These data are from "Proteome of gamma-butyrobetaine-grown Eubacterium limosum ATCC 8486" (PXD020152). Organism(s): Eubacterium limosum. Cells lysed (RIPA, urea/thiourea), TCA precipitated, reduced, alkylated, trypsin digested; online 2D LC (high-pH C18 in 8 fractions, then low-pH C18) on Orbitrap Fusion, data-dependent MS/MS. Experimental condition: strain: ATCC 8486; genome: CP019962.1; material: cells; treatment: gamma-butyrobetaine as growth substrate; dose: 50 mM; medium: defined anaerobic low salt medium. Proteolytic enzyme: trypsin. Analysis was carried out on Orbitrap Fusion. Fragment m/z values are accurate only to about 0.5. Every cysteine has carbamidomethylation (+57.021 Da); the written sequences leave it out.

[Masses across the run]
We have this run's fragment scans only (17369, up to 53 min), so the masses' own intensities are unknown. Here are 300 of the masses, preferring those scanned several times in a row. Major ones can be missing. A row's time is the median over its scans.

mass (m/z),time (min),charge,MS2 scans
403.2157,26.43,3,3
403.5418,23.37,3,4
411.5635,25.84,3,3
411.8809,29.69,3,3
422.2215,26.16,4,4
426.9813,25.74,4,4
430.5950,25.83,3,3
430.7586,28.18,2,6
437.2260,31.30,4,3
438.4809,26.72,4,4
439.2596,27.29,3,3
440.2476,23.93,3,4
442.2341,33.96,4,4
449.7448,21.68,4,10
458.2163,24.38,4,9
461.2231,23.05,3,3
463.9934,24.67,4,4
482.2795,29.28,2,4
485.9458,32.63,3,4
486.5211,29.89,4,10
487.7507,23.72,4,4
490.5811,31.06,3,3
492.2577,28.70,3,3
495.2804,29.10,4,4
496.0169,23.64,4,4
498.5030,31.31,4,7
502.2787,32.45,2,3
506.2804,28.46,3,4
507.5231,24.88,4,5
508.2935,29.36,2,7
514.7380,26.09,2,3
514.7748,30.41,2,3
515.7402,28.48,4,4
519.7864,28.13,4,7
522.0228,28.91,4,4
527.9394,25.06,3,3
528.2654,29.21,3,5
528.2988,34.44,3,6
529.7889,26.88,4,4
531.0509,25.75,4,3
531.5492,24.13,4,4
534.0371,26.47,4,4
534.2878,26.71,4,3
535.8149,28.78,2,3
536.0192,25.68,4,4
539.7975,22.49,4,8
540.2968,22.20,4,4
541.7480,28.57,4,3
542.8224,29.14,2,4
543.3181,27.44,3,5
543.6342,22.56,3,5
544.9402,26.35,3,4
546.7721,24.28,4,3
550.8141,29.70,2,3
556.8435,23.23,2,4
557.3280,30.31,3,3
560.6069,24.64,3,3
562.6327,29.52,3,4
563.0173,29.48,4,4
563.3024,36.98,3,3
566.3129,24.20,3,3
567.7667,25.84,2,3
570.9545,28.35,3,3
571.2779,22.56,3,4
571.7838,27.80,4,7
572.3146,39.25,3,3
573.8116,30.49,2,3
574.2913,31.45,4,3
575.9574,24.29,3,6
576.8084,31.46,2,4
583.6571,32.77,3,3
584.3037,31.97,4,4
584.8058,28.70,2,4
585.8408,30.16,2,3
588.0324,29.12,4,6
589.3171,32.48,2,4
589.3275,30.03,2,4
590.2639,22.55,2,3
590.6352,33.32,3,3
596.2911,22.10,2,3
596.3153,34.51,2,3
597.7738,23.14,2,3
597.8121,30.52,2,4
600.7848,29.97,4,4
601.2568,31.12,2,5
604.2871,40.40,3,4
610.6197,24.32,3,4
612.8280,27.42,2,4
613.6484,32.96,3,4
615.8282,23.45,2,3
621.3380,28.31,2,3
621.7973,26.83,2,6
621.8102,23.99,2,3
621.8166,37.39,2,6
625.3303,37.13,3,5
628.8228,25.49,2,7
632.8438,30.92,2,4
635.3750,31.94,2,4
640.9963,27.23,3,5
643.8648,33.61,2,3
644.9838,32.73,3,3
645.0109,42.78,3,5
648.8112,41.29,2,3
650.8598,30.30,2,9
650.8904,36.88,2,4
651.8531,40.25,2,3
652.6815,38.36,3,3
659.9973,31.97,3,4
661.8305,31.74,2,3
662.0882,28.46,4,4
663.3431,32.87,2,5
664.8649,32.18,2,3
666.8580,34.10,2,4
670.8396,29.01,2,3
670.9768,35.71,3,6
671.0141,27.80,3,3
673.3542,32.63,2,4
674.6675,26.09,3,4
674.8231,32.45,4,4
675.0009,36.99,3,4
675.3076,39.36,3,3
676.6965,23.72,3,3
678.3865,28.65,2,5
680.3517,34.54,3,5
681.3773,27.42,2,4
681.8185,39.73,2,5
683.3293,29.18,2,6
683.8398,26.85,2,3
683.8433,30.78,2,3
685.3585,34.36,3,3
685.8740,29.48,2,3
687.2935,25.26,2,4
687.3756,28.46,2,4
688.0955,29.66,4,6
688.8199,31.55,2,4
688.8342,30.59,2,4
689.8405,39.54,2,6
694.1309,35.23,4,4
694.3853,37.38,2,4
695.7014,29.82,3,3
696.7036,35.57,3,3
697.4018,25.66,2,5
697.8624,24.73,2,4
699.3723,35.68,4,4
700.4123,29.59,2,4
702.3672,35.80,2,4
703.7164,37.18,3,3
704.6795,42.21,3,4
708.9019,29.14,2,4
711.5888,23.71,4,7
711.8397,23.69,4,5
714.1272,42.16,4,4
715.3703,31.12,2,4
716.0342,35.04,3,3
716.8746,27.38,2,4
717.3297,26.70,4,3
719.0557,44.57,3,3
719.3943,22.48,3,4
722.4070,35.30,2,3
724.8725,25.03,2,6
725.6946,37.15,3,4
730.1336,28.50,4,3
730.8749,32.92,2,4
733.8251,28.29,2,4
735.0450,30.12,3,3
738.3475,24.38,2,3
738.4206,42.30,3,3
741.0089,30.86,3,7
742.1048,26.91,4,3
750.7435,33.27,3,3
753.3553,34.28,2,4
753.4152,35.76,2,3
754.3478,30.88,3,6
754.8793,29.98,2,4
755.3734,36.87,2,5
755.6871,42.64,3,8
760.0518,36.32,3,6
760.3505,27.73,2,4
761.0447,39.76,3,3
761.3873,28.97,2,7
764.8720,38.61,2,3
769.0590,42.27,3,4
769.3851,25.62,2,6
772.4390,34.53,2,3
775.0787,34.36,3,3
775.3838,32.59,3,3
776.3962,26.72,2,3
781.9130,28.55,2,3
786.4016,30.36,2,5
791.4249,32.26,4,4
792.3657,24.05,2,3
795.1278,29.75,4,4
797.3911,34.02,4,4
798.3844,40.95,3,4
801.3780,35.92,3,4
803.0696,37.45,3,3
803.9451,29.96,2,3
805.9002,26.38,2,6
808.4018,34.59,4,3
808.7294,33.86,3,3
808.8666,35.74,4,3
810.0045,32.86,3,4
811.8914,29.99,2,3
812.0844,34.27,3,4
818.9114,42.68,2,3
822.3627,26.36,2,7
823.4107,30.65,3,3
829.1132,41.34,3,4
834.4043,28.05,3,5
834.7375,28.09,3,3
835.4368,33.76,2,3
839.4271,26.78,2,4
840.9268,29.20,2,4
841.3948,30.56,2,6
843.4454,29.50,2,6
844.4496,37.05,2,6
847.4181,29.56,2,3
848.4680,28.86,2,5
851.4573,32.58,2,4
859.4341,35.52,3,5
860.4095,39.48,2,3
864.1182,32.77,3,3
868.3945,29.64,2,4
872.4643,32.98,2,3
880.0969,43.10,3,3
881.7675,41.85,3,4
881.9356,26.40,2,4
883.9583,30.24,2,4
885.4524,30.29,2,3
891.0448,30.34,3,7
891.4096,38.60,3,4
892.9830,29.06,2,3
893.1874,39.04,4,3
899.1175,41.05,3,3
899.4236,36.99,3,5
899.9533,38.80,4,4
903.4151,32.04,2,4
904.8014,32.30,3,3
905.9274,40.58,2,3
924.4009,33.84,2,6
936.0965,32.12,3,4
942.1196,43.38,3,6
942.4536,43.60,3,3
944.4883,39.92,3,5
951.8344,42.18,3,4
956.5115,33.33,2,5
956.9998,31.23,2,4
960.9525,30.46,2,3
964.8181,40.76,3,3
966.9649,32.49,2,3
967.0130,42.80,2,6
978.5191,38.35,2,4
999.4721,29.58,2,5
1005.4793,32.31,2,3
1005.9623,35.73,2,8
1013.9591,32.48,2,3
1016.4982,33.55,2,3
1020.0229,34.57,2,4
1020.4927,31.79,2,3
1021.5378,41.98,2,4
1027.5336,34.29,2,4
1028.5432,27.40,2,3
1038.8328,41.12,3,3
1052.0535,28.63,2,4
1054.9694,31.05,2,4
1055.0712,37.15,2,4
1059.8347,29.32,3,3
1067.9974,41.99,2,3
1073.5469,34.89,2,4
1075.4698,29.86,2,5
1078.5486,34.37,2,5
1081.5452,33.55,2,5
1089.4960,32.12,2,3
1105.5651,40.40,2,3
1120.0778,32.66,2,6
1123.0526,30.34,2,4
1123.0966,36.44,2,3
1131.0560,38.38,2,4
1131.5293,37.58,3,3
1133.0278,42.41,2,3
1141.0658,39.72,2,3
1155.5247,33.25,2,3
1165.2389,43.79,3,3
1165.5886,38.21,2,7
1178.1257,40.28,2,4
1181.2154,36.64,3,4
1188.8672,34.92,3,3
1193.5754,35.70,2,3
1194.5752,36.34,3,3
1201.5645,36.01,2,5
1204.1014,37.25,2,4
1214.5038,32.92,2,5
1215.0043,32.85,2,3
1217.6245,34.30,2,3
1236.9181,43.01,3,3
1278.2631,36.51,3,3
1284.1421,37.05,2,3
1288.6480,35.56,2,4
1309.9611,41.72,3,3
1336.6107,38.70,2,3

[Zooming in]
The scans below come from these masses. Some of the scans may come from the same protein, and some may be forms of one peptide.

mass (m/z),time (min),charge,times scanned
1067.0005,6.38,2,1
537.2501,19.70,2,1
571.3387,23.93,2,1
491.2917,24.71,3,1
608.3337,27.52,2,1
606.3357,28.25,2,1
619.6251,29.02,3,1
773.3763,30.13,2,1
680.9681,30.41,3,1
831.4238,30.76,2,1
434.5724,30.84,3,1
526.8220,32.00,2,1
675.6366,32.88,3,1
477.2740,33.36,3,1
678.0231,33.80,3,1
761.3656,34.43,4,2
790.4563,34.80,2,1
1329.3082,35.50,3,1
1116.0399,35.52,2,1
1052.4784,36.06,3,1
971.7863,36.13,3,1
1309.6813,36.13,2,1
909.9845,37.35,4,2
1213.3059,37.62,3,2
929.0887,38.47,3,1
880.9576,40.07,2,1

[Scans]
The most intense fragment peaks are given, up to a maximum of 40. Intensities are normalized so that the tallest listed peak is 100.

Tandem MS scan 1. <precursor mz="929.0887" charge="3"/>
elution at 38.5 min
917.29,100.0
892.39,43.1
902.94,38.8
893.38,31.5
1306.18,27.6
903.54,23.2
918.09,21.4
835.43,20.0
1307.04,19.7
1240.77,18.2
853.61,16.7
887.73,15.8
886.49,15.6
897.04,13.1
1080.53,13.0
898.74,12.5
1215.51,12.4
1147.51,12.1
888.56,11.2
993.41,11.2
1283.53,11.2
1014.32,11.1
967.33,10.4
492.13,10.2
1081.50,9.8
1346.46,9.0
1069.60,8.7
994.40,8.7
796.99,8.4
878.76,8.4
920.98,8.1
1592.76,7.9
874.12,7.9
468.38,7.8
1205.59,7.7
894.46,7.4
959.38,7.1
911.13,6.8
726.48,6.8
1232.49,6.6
Candidate: LQILEECGANAFMDLSTGDDIDAMR
Confidence: 0.99
Protein: Phosphomethylpyrimidine synthase (B2M23_05585, A0AAC9QSP2)
Fragment matches:
468.38	b4
492.13	y4
726.48	b6
796.99	b14++
835.43	y7
853.61	b15++
886.49	b7 or y16++
892.39	y8
893.38	y8 iso1
897.04	b16++
993.41	y9
994.40	y9 iso1
1014.32	b9
1080.53	y10
1081.50	y10 iso1
1147.51	b21++
1240.77	b23++
1306.18	b24++
1346.46	b12
1592.76	b14

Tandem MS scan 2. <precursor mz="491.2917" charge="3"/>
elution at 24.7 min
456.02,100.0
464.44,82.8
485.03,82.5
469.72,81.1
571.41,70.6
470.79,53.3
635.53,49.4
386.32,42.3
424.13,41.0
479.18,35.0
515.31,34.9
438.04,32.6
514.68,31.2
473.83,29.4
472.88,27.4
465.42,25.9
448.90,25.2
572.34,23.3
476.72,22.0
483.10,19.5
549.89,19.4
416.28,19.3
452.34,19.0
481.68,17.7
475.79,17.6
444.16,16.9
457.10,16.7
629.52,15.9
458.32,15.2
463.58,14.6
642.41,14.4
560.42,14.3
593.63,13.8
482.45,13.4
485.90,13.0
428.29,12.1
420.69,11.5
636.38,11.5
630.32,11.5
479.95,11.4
Candidate: TTKIAADAANVLKR
Confidence: 0.99
Protein: Phosphomethylpyrimidine synthase (B2M23_05585, A0AAC9QSP2)
Fragment matches:
386.32	y7++
416.28	y3
424.13	y12+++
444.16	b4 or y8++
479.18	y9++ or b10++
514.68	y10++
515.31	y4 or b5
571.41	y11++
629.52	y5
635.53	y12++

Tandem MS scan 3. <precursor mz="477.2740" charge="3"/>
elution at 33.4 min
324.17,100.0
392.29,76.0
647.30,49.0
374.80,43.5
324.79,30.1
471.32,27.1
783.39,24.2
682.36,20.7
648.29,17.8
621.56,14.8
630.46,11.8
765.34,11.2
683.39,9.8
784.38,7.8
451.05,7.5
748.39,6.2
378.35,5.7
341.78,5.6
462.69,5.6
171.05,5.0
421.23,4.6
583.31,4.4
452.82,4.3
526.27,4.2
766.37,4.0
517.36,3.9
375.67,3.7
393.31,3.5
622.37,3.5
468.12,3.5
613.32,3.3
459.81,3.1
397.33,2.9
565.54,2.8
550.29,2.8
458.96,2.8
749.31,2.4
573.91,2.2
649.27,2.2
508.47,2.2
Candidate: VALIEGVTPEFVR
Confidence: 0.99
Protein: Phosphomethylpyrimidine synthase (B2M23_05585, A0AAC9QSP2)
Fragment matches:
171.05	b2
324.17	y5++
341.78	b7++
374.80	y6++
392.29	b8++
397.33	b4
421.23	y3
452.82	y8++
471.32	prec-H2O+++
517.36	y9++
526.27	b5
550.29	y4
573.91	y10++
583.31	b6
621.56	y11-H2O++
630.46	y11++
647.30	y5
648.29	y5 iso1
682.36	b7
683.39	b7 iso1
748.39	y6
749.31	y6 iso1
765.34	b8-H2O
766.37	b8-H2O iso1
783.39	b8
784.38	b8 iso1

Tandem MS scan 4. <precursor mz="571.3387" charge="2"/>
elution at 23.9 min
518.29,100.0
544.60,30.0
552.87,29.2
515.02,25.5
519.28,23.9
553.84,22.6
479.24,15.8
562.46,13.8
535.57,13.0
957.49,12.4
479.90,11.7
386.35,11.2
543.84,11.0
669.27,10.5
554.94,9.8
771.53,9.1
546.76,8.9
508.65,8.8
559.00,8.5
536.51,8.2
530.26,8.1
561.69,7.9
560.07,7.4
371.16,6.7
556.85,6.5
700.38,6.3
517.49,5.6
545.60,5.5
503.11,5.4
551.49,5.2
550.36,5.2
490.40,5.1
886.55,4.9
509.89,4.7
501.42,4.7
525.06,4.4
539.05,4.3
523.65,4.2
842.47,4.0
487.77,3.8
Candidate: IAADAANVLKR
Confidence: 0.99
Protein: Phosphomethylpyrimidine synthase (B2M23_05585, A0AAC9QSP2)
Fragment matches:
371.16	b4
386.35	y7++
479.24	y9++
562.46	prec-H2O++
700.38	y6
771.53	y7
886.55	y8
957.49	y9

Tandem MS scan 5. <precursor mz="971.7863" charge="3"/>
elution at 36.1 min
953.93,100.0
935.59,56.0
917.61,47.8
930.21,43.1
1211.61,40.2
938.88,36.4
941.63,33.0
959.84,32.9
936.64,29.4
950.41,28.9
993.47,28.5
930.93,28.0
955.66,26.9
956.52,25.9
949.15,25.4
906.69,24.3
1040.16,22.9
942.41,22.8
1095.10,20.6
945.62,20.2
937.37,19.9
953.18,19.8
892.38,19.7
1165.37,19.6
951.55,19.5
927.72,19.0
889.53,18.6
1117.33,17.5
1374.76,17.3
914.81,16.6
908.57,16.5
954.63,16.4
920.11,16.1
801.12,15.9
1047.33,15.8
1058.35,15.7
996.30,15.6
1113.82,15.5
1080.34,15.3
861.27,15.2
Against scan 1, this peptide measures about 128.09 Da heavier. Shared peaks include scan 1's y8, y9 and y10. Moved by the same mass, divided by the ion's charge: scan 1's b14++ to 861.27 (b15++ here), b15++ to 917.61 (b16++ here), b21++ to 1211.61 (b22++ here).
Candidate: KLQILEECGANAFMDLSTGDDIDAMR
Confidence: 0.90
Protein: Phosphomethylpyrimidine synthase (B2M23_05585, A0AAC9QSP2)
Fragment matches:
861.27	b15++
892.38	y8
908.57	b16-H2O++
917.61	b16++
950.41	y18++
993.47	y9
1040.16	b19++
1080.34	y10
1095.10	y20++
1211.61	b22++

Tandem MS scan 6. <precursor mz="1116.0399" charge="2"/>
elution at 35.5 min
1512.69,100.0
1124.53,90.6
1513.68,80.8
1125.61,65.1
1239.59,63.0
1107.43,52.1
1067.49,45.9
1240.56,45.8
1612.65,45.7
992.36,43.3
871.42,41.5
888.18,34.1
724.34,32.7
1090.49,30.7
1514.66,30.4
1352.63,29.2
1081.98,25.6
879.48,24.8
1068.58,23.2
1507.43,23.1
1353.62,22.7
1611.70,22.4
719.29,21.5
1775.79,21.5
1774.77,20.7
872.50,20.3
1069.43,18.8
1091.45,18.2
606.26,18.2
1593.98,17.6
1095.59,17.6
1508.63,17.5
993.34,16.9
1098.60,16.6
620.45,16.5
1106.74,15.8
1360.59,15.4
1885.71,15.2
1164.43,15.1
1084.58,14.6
Candidate: IDEVYVCLDGPVFNYTQAK
Confidence: 0.99
Protein: Anaerobic sulfite reductase subunit AsrB (asrB, A0AAC9W424)
Fragment matches:
620.45	y11++
719.29	b6
724.34	y6
871.42	y7
872.50	y7 iso1
879.48	b7
888.18	y15++
992.36	b8
993.34	b8 iso1
1067.49	y9
1068.58	y9 iso1
1106.74	prec-H2O++
1124.53	y10
1125.61	y10 iso1
1164.43	b10
1239.59	y11
1240.56	y11 iso1
1352.63	y12
1353.62	y12 iso1
1360.59	b12
1512.69	y13
1513.68	y13 iso1
1611.70	y14
1774.77	y15
1775.79	y15 iso1
1885.71	b16

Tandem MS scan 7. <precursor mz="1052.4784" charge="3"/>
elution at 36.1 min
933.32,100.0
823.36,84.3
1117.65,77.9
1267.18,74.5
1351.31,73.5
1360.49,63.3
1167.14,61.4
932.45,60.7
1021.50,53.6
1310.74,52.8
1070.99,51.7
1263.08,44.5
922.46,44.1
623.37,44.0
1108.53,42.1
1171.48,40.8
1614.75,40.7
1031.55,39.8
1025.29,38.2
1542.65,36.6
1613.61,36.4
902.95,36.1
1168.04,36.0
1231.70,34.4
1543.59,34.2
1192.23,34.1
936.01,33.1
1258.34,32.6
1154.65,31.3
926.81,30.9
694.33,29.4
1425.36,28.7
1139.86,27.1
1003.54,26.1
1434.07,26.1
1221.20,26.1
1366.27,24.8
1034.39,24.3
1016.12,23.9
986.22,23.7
Candidate: ALYMHCLPADITGVSCEEGEVEASVFDR
Confidence: 0.90
Protein: Knotted carbamoyltransferase YgeW (ygeW, A0AAC9W4S8)
Fragment matches:
623.37	y5
694.33	y6
823.36	y7
922.46	y8
936.01	y17++
1034.39	y9-NH3
1108.53	y10
1117.65	b20++
1167.14	b21++
1231.70	b22++
1267.18	b23++
1310.74	b24++
1360.49	b25++
1434.07	b26++
1542.65	y27++ or b14
1613.61	y14
1614.75	y14 iso1

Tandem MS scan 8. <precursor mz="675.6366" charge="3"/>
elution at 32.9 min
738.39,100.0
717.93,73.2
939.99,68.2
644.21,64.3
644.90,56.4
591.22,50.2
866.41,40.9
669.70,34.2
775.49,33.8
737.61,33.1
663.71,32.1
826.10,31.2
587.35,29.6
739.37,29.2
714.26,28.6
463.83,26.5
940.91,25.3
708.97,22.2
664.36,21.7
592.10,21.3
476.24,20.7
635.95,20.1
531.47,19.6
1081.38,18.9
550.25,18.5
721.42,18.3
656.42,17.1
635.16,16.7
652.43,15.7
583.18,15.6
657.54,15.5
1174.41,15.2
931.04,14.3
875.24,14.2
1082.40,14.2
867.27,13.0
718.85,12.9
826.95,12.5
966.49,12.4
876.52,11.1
Candidate: HGSMVAMTEDDLFDTVEK
Confidence: 0.99
Protein: Phosphomethylpyrimidine synthase (B2M23_05585, A0AAC9QSP2)
Fragment matches:
463.83	b9-H2O++
476.24	y4
583.18	b6
591.22	y5
592.10	y5 iso1
644.21	b12++
656.42	y11++
669.70	prec-H2O+++
708.97	b13-H2O++
714.26	b7
717.93	b13++
738.39	y6
739.37	y6 iso1
775.49	b14++
826.10	b15++
866.41	b16-H2O++
875.24	b16++
931.04	b17-H2O++
939.99	b17++
966.49	y8
1081.38	y9
1082.40	y9 iso1
1174.41	b11

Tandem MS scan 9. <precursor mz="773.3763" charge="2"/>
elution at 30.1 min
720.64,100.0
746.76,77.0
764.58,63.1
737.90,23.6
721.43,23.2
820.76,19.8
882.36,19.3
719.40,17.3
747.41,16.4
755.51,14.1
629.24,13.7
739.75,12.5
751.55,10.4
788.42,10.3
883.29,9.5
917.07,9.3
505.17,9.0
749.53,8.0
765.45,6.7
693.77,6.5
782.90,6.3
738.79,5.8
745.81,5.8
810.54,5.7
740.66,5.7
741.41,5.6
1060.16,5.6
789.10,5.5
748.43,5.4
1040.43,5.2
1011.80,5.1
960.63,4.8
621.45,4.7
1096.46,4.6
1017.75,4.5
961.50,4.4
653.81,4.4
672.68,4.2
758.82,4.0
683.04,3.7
Candidate: QSFSTLYTLDNEK
Confidence: 0.90
Protein: Anaerobic sulfite reductase subunit AsrB (asrB, A0AAC9W424)
Fragment matches:
505.17	y4
719.40	y6
764.58	prec-H2O++
882.36	y7
883.29	y7 iso1
1096.46	y9

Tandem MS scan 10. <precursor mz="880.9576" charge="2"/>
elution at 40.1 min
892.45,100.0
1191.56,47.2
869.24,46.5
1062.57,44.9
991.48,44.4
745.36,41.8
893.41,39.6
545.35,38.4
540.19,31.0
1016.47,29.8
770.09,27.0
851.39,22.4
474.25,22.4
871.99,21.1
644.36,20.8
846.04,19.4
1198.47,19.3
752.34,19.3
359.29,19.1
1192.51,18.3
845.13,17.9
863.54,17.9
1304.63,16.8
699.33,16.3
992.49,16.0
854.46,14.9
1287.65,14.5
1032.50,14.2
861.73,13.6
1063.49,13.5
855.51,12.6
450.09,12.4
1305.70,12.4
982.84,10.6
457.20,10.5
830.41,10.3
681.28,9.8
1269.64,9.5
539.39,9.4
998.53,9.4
Candidate: TPEELEAVFTVADALR
Confidence: 0.99
Protein: Knotted carbamoyltransferase YgeW (ygeW, A0AAC9W4S8)
Fragment matches:
359.29	y3
457.20	b4
474.25	y4
545.35	y5
644.36	y6
681.28	b6-H2O
699.33	b6
745.36	y7
752.34	b7-H2O
830.41	y15++
851.39	b8-H2O
871.99	prec-H2O++
892.45	y8
893.41	y8 iso1
991.48	y9
992.49	y9 iso1
998.53	b9-H2O
1016.47	b9
1062.57	y10
1063.49	y10 iso1
1191.56	y11
1192.51	y11 iso1
1269.64	b12-H2O
1287.65	b12
1304.63	y12
1305.70	y12 iso1

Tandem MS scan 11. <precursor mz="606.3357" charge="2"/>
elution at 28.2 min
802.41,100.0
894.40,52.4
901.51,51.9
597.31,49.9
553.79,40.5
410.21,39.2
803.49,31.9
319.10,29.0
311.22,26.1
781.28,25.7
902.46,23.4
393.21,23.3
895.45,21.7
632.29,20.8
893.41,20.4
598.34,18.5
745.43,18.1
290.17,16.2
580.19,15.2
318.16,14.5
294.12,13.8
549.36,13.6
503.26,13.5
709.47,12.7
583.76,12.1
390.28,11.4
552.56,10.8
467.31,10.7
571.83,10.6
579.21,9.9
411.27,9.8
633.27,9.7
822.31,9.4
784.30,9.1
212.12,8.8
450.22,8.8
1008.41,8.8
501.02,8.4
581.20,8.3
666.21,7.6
Candidate: no peptide assigned

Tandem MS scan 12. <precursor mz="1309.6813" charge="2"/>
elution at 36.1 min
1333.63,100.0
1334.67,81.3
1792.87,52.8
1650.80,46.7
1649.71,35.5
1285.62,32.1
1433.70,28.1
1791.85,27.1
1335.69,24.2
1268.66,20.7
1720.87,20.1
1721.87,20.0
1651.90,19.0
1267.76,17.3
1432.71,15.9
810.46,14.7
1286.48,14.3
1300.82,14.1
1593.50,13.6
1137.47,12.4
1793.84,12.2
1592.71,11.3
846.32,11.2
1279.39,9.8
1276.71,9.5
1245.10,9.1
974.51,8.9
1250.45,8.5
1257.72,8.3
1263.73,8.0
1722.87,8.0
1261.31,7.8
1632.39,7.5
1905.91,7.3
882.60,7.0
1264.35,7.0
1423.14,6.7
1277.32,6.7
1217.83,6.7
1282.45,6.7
Candidate: QSLAISNIAAGCVPVYQASVEAIEK
Confidence: 0.90
Protein: Phosphomethylpyrimidine synthase (B2M23_05585, A0AAC9QSP2)
Fragment matches:
810.46	b8-NH3
846.32	y8
974.51	y9
1137.47	y10
1268.66	b13-NH3
1285.62	b13
1286.48	b13 iso1
1300.82	prec-H2O++
1333.63	y12
1334.67	y12 iso1
1432.71	y13
1592.71	y14
1649.71	y15
1720.87	y16
1721.87	y16 iso1
1791.85	y17

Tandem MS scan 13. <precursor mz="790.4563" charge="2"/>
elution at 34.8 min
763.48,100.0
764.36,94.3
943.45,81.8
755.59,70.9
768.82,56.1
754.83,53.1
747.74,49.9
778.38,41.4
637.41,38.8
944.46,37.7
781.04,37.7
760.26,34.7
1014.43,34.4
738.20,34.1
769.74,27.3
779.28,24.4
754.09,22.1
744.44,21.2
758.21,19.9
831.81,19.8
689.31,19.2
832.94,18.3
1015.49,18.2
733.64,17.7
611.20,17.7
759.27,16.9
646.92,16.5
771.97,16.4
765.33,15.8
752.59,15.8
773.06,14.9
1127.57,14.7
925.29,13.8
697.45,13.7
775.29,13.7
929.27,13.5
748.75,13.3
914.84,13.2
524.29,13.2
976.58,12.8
Candidate: IPELLAPAGTLESIR
Confidence: 0.90
Protein: Peptidase U32 collagenase domain-containing protein (B2M23_10225, A0AAC9W3H3)
Fragment matches:
637.41	b6
775.29	y7
781.04	prec-H2O++
943.45	y9
944.46	y9 iso1
1014.43	y10
1015.49	y10 iso1
1127.57	y11

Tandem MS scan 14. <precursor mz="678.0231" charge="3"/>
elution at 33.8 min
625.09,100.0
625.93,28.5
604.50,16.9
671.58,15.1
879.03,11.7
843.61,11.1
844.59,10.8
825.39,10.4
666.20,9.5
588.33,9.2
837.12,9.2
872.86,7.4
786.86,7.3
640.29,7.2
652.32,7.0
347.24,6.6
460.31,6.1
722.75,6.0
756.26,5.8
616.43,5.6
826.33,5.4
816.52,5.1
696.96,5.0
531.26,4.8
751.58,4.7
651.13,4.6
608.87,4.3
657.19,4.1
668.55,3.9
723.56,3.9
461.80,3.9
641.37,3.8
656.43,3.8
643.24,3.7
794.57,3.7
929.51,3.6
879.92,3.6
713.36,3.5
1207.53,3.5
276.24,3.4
Candidate: PQITTVGQPMYDIGAIATR
Confidence: 0.99
Protein: LacI family DNA-binding transcriptional regulator (B2M23_15615, A0AAC9QW82)
Fragment matches:
276.24	y2
347.24	y3
460.31	y4
461.80	b9++
531.26	y5
588.33	y6
604.50	y11++
608.87	b11++
640.29	b6
641.37	b6 iso1
666.20	b12++
668.55	y12++
696.96	y13++
722.75	b13++
751.58	b14++
786.86	b15++
816.52	y8
825.39	b8
826.33	b8 iso1
843.61	b16++
879.03	b17++
929.51	b18++
1207.53	y11

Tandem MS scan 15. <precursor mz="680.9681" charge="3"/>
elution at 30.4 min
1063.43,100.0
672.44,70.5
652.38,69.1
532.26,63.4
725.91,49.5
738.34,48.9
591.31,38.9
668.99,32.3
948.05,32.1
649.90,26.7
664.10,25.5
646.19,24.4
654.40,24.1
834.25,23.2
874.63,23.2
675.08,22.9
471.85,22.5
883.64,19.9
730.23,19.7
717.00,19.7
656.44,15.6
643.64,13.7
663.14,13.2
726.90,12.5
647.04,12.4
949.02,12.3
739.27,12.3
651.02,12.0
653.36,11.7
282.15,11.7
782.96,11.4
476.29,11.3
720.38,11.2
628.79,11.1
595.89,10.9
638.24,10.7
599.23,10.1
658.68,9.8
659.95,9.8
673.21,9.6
Relative to scan 8, the neutral mass is about 15.99 Da heavier. The peaks in common include scan 8's y4, y5, y6 and y11++. Moved by the same mass, divided by the ion's charge: that scan's b6 to 599.23, b7 to 730.23, b12++ to 652.38, b13++ to 725.91, b16++ to 883.64.
Candidate: HGSM[Oxidation]VAMTEDDLFDTVEK
Confidence: 0.80
Lower-ranked matches: HGSMVAM[Oxidation]TEDDLFDTVEK (0.15)
Protein: Phosphomethylpyrimidine synthase (B2M23_05585, A0AAC9QSP2)
Fragment matches (top candidate):
282.15	b3
471.85	b9-H2O++
476.29	y4
591.31	y5
595.89	b11++
599.23	b6
652.38	b12++
656.44	y11++
675.08	prec-H2O+++
717.00	b13-H2O++
720.38	y6-H2O
725.91	b13++
730.23	b7
738.34	y6
739.27	y6 iso1
834.25	b15++ or y7-NH3
874.63	b16-H2O++
883.64	b16++
948.05	b17++

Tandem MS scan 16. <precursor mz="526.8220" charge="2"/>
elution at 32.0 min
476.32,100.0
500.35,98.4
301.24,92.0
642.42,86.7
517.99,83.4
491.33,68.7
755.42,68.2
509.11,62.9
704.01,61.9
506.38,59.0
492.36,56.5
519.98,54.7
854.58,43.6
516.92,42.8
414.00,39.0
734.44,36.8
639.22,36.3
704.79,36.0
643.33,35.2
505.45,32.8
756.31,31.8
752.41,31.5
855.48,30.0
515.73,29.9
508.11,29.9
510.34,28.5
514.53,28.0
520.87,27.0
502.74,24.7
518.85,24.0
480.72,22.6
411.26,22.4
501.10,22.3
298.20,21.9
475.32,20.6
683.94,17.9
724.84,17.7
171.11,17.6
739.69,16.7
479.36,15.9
Candidate: TPVLDLLPGK
Confidence: 0.99
Protein: Lipoprotein (B2M23_15435, A0AAC9QWM8)
Fragment matches:
171.11	a2
298.20	b3
301.24	y3
411.26	b4
414.00	y4
476.32	y9++
508.11	b5-H2O
517.99	prec-H2O++
639.22	b6
642.42	y6
643.33	y6 iso1
734.44	b7-H2O
752.41	b7
755.42	y7
756.31	y7 iso1
854.58	y8
855.48	y8 iso1

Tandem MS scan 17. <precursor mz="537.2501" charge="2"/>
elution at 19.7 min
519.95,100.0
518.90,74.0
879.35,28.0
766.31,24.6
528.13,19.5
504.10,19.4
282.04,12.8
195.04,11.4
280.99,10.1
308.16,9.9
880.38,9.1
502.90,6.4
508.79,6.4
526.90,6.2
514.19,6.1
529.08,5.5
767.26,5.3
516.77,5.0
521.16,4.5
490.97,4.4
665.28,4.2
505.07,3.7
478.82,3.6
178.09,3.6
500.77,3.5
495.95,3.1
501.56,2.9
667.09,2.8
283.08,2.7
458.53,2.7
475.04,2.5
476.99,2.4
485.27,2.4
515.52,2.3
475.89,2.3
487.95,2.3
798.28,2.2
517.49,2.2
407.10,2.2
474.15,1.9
Candidate: GHITEEMEK
Confidence: 0.99
Protein: Phosphomethylpyrimidine synthase (B2M23_05585, A0AAC9QSP2)
Fragment matches:
178.09	b2-NH3
195.04	b2
308.16	b3
407.10	y3
508.79	y8++
528.13	prec-H2O++
665.28	y5
766.31	y6
767.26	y6 iso1
798.28	b7
879.35	y7
880.38	y7 iso1

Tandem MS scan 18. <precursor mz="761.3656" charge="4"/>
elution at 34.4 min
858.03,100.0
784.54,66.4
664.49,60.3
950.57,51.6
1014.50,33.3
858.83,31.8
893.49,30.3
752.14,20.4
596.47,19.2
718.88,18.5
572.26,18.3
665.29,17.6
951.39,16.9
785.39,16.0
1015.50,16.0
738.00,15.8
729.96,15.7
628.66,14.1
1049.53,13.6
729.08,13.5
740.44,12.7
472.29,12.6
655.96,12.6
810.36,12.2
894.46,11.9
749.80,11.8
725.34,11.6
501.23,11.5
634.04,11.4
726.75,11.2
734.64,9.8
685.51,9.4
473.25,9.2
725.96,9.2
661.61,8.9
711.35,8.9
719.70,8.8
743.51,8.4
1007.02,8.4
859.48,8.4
Candidate: KLQILEECGANAFMDLSTGDDIDAMRK selected as M+1
Confidence: 0.90
Protein: Phosphomethylpyrimidine synthase (B2M23_05585, A0AAC9QSP2)
Fragment matches:
596.47	b5
664.49	b12++
718.88	y13++
725.34	b6
729.08	b13-H2O++
738.00	b13++
784.54	y14++
858.03	y15++
893.49	y16++
950.57	y17++
1014.50	b8 or y19++

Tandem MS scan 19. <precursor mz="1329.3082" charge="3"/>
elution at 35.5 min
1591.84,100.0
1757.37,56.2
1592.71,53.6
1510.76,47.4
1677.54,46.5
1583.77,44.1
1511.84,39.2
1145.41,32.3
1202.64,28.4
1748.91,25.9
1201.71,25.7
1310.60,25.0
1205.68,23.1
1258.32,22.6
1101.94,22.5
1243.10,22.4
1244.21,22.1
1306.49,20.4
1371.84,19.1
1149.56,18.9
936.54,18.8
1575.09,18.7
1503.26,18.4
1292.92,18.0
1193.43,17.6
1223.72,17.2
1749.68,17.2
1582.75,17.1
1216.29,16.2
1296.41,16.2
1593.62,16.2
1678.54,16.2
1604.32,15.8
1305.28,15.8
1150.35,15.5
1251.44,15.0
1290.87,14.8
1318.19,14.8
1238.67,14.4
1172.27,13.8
Candidate: GAEDVCGIYNYNIILSNTDFDHEKEQNSLGVLVEK selected as M+2
Confidence: 0.25
Lower-ranked matches: GAEDVCGIYN[Deamidated]YNIILSNTDFDHEKEQNSLGVLVEK selected as M+1 (0.15); GAEDVCGIYNYNIILSN[Deamidated]TDFDHEKEQNSLGVLVEK selected as M+1 (0.05); GAEDVCGIYNYN[Deamidated]IILSNTDFDHEKEQNSLGVLVEK selected as M+1 (0.05)
Protein: LacI family DNA-binding transcriptional regulator (B2M23_15615, A0AAC9QW82), if the peptide is right
Fragment matches (top candidate):
936.54	y16++
1101.94	y19++
1145.41	y20++
1201.71	y21++
1243.10	y32+++
1258.32	y22++
1371.84	y24++
1582.75	b14
1591.84	y27++
1748.91	b31++

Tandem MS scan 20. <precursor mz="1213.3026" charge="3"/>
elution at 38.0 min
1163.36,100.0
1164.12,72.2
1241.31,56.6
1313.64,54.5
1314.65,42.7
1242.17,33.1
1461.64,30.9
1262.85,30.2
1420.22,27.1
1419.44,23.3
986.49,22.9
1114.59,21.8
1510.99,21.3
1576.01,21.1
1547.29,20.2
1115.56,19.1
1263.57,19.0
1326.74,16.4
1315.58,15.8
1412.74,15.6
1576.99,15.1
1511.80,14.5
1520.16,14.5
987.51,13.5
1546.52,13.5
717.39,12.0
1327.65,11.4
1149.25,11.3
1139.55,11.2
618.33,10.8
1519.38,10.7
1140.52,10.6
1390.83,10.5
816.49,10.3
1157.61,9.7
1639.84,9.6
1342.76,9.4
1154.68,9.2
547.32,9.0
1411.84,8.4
Candidate: ATDTVLSIGDAIRPGAN[Deamidated]ADSLDAAQVQGLVVAGELTK
Confidence: 0.50
Lower-ranked matches: ATDTVLSIGDAIRPGANADSLDAAQ[Deamidated]VQGLVVAGELTK (0.15); ATDTVLSIGDAIRPGANADSLDAAQVQ[Deamidated]GLVVAGELTK (0.10); ATDTVLSIGDAIR[Deamidated]PGANADSLDAAQVQGLVVAGELTK (0.05)
Protein: Phosphomethylpyrimidine synthase (B2M23_05585, A0AAC9QSP2), if the peptide is right
Fragment matches (top candidate):
547.32	y5
618.33	y6
717.39	y7
816.49	y8
986.49	y10
987.51	y10 iso1
1114.59	y11 or y23++
1139.55	b12-H2O
1149.25	b24++
1157.61	b12
1163.36	y24++
1241.31	y25++
1262.85	b26++
1313.64	b13
1314.65	b13 iso1
1326.74	b27++
1390.83	y28++
1411.84	b29++
1412.74	y14
1419.44	y29++
1461.64	b30++
1510.99	b31++
1519.38	y31++
1546.52	b32++
1576.01	y32++

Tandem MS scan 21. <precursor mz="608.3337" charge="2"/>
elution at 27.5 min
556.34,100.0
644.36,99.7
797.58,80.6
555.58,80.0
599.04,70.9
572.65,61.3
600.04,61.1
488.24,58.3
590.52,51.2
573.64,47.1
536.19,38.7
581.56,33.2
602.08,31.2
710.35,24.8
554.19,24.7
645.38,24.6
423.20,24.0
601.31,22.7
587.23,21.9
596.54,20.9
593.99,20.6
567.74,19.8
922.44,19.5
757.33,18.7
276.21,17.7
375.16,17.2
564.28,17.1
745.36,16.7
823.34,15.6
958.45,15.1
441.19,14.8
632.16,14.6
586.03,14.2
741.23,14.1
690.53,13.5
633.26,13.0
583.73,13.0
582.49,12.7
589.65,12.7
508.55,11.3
Candidate: EQNSLGVLVEK
Confidence: 0.99
Protein: LacI family DNA-binding transcriptional regulator (B2M23_15615, A0AAC9QW82)
Fragment matches:
276.21	y2
375.16	y3
441.19	b4-H2O
488.24	y4
554.19	b5-H2O
587.23	y5
599.04	prec-H2O++
644.36	y6
645.38	y6 iso1
710.35	b7-H2O
757.33	y7
823.34	b8-H2O
922.44	b9-H2O
958.45	y9

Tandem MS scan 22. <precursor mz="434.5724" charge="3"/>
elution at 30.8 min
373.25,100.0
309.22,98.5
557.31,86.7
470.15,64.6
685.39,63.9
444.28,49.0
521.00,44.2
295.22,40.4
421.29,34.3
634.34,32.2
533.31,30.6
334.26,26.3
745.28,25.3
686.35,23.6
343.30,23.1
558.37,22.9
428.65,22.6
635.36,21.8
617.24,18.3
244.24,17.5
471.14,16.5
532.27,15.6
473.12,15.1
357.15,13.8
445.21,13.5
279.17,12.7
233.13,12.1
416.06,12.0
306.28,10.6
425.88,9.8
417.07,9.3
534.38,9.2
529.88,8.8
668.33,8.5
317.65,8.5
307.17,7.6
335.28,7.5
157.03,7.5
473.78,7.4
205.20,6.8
Candidate: HGQFFQLSLPK
Confidence: 0.99
Protein: Anaerobic sulfite reductase subunit AsrB (asrB, A0AAC9W424)
Fragment matches:
244.24	y2
279.17	y5++
295.22	a3
309.22	b5++
334.26	y6-H2O++
343.30	y6++
357.15	y3
373.25	b6++
428.65	prec-H2O+++
444.28	y4
445.21	y4 iso1
470.15	b4
471.14	b4 iso1
473.12	b8++
529.88	b9++
557.31	y5
558.37	y5 iso1
617.24	b5
668.33	y6-NH3
685.39	y6
686.35	y6 iso1
745.28	b6

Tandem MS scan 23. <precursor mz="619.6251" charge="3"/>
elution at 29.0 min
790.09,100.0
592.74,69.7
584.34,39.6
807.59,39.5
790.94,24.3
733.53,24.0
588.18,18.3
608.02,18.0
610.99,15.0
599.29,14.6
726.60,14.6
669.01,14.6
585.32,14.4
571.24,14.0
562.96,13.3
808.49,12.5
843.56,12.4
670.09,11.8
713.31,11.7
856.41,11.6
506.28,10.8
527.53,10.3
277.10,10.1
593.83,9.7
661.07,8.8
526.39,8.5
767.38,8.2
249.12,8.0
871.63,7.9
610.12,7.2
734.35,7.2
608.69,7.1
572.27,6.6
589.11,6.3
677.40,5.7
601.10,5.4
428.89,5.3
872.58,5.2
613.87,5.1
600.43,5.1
Candidate: GNAYMHEVVDAVTEGHK
Confidence: 0.99
Protein: Knotted carbamoyltransferase YgeW (ygeW, A0AAC9W4S8)
Fragment matches:
428.89	y8++
562.96	y15+++
571.24	y5
572.27	y5 iso1
592.74	y11++
613.87	prec-H2O+++
661.07	y12++
726.60	y13++
807.59	y14++
843.56	y15++
856.41	y8

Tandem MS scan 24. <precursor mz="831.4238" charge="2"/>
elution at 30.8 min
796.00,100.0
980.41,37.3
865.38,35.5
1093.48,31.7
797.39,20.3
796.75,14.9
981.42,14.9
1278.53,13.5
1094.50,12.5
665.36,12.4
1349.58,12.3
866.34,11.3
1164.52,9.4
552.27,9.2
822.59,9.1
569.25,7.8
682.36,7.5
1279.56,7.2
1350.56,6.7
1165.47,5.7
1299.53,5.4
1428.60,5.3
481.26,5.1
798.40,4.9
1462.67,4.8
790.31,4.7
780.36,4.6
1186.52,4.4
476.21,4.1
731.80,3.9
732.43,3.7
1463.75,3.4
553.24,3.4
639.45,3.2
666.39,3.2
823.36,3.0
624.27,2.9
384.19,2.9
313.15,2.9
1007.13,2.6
Candidate: AQIANALDPEYLESK
Confidence: 0.99
Protein: Phosphomethylpyrimidine synthase (B2M23_05585, A0AAC9QSP2)
Fragment matches:
313.15	b3
384.19	b4
476.21	y4
481.26	b5-NH3
552.27	b6-NH3
553.24	b6-NH3 iso1
569.25	b6
639.45	y5
665.36	b7-NH3
666.39	b7-NH3 iso1
682.36	b7
731.80	y13++
780.36	b8-NH3
796.00	y14++
797.39	b8
798.40	b8 iso1
822.59	prec-H2O++
865.38	y7
866.34	y7 iso1
980.41	y8
981.42	y8 iso1
1093.48	y9
1094.50	y9 iso1
1164.52	y10
1165.47	y10 iso1
1186.52	b11
1278.53	y11
1279.56	y11 iso1
1299.53	b12
1349.58	y12
1350.56	y12 iso1
1428.60	b13
1462.67	y13
1463.75	y13 iso1

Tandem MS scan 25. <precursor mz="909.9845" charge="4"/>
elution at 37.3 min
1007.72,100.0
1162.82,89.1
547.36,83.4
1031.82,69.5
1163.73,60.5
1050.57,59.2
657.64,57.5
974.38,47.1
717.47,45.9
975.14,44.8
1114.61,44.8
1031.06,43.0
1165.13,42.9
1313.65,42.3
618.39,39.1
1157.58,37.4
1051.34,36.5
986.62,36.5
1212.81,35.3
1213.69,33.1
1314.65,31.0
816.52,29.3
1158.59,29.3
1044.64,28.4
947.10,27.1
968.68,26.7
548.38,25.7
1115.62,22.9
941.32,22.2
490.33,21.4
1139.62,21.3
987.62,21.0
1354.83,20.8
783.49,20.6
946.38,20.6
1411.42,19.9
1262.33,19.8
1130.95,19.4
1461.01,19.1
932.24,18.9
Candidate: ATDTVLSIGDAIRPGANADSLDAAQVQGLVVAGELTK
Confidence: 0.90
Protein: Phosphomethylpyrimidine synthase (B2M23_05585, A0AAC9QSP2)
Fragment matches:
490.33	y4
547.36	y5
548.38	y5 iso1
618.39	y6
657.64	b13++
717.47	y7
783.49	b8-H2O
816.52	y8
946.38	y29+++
968.68	y10-H2O
986.62	y10
987.62	y10 iso1
1044.64	b11
1114.61	y11
1115.62	y11 iso1
1139.62	b12-H2O or b24-H2O++
1157.58	b12
1158.59	b12 iso1
1162.82	y24++
1212.81	b25++
1262.33	b26++
1313.65	b13
1314.65	b13 iso1
1354.83	b28++
1411.42	b29++
1461.01	b30++

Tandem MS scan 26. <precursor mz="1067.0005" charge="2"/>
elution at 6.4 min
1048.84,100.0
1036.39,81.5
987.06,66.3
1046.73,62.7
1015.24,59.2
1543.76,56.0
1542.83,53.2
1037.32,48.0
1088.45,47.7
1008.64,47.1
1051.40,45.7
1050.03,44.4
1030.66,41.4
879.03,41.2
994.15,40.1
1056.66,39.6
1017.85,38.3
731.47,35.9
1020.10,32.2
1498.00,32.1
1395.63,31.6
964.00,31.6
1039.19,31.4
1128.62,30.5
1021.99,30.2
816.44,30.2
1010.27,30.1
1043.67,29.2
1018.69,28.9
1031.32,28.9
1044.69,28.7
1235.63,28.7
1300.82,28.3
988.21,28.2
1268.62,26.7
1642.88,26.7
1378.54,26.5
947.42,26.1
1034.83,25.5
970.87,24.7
Candidate: EFTNVFCFNDQIALGAMR
Confidence: 0.90
Protein: LacI family DNA-binding transcriptional regulator (B2M23_15615, A0AAC9QW82)
Fragment matches:
731.47	y7
1088.45	y10
1235.63	y11
1378.54	y12-NH3
1395.63	y12
1542.83	y13
1543.76	y13 iso1

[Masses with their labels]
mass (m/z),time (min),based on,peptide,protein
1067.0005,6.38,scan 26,EFTNVFCFNDQIALGAMR,LacI family DNA-binding transcriptional regulator (A0AAC9QW82)
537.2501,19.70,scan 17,GHITEEMEK,Phosphomethylpyrimidine synthase (A0AAC9QSP2)
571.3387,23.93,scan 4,IAADAANVLKR,Phosphomethylpyrimidine synthase (A0AAC9QSP2)
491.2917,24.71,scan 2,TTKIAADAANVLKR,Phosphomethylpyrimidine synthase (A0AAC9QSP2)
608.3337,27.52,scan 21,EQNSLGVLVEK,LacI family DNA-binding transcriptional regulator (A0AAC9QW82)
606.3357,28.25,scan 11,unknown,-
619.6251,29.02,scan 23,GNAYMHEVVDAVTEGHK,ygeW
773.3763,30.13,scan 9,QSFSTLYTLDNEK,asrB
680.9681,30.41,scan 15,HGSM[Oxidation]VAMTEDDLFDTVEK (site uncertain),Phosphomethylpyrimidine synthase (A0AAC9QSP2)
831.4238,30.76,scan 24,AQIANALDPEYLESK,Phosphomethylpyrimidine synthase (A0AAC9QSP2)
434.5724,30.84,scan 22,HGQFFQLSLPK,asrB
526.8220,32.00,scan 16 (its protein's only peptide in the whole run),TPVLDLLPGK,Lipoprotein (A0AAC9QWM8) (rests on one peptide)
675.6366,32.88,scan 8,HGSMVAMTEDDLFDTVEK,Phosphomethylpyrimidine synthase (A0AAC9QSP2)
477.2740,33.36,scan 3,VALIEGVTPEFVR,Phosphomethylpyrimidine synthase (A0AAC9QSP2)
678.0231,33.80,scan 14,PQITTVGQPMYDIGAIATR,LacI family DNA-binding transcriptional regulator (A0AAC9QW82)
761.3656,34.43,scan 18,KLQILEECGANAFMDLSTGDDIDAMRK selected as M+1,Phosphomethylpyrimidine synthase (A0AAC9QSP2)
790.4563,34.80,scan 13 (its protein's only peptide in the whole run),IPELLAPAGTLESIR,Peptidase U32 collagenase domain-containing protein (A0AAC9W3H3) (rests on one peptide)
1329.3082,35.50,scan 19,GAEDVCGIYNYNIILSNTDFDHEKEQNSLGVLVEK selected as M+2 (only a guess),"LacI family DNA-binding transcriptional regulator (A0AAC9QW82), if the peptide is right"
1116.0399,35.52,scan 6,IDEVYVCLDGPVFNYTQAK,asrB
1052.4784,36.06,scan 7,ALYMHCLPADITGVSCEEGEVEASVFDR,ygeW
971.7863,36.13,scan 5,KLQILEECGANAFMDLSTGDDIDAMR,Phosphomethylpyrimidine synthase (A0AAC9QSP2)
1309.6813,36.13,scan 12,QSLAISNIAAGCVPVYQASVEAIEK,Phosphomethylpyrimidine synthase (A0AAC9QSP2)
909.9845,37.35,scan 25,ATDTVLSIGDAIRPGANADSLDAAQVQGLVVAGELTK,Phosphomethylpyrimidine synthase (A0AAC9QSP2)
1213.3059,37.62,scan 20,ATDTVLSIGDAIRPGAN[Deamidated]ADSLDAAQVQGLVVAGELTK (only a guess),"Phosphomethylpyrimidine synthase (A0AAC9QSP2), if the peptide is right"
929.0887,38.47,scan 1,LQILEECGANAFMDLSTGDDIDAMR,Phosphomethylpyrimidine synthase (A0AAC9QSP2)
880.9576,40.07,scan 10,TPEELEAVFTVADALR,ygeW

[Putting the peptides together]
- Scans 1, 2, 3, 4, 5, 8, 12, 15, 17, 18, 24 and 25: 11 peptides of Phosphomethylpyrimidine synthase (B2M23_05585, A0AAC9QSP2). These scans cover residues 10-31, 82-151, 217-253, 348-361 and 383-397 of its 427 residues. Scan 20 may belong here too.
- Scans 6, 9 and 22: 3 peptides of Anaerobic sulfite reductase subunit AsrB (asrB, A0AAC9W424). These scans cover residues 35-45, 156-168 and 241-259 of its 263 residues.
- Scans 7, 10 and 23: 3 peptides of Knotted carbamoyltransferase YgeW (ygeW, A0AAC9W4S8). These scans cover residues 32-47, 131-147 and 326-353 of its 399 residues.
- Scans 14, 21 and 26: 3 peptides of LacI family DNA-binding transcriptional regulator (B2M23_15615, A0AAC9QW82). These scans cover residues 105-115, 239-256 and 285-303 of its 337 residues. Scan 19 may belong here too.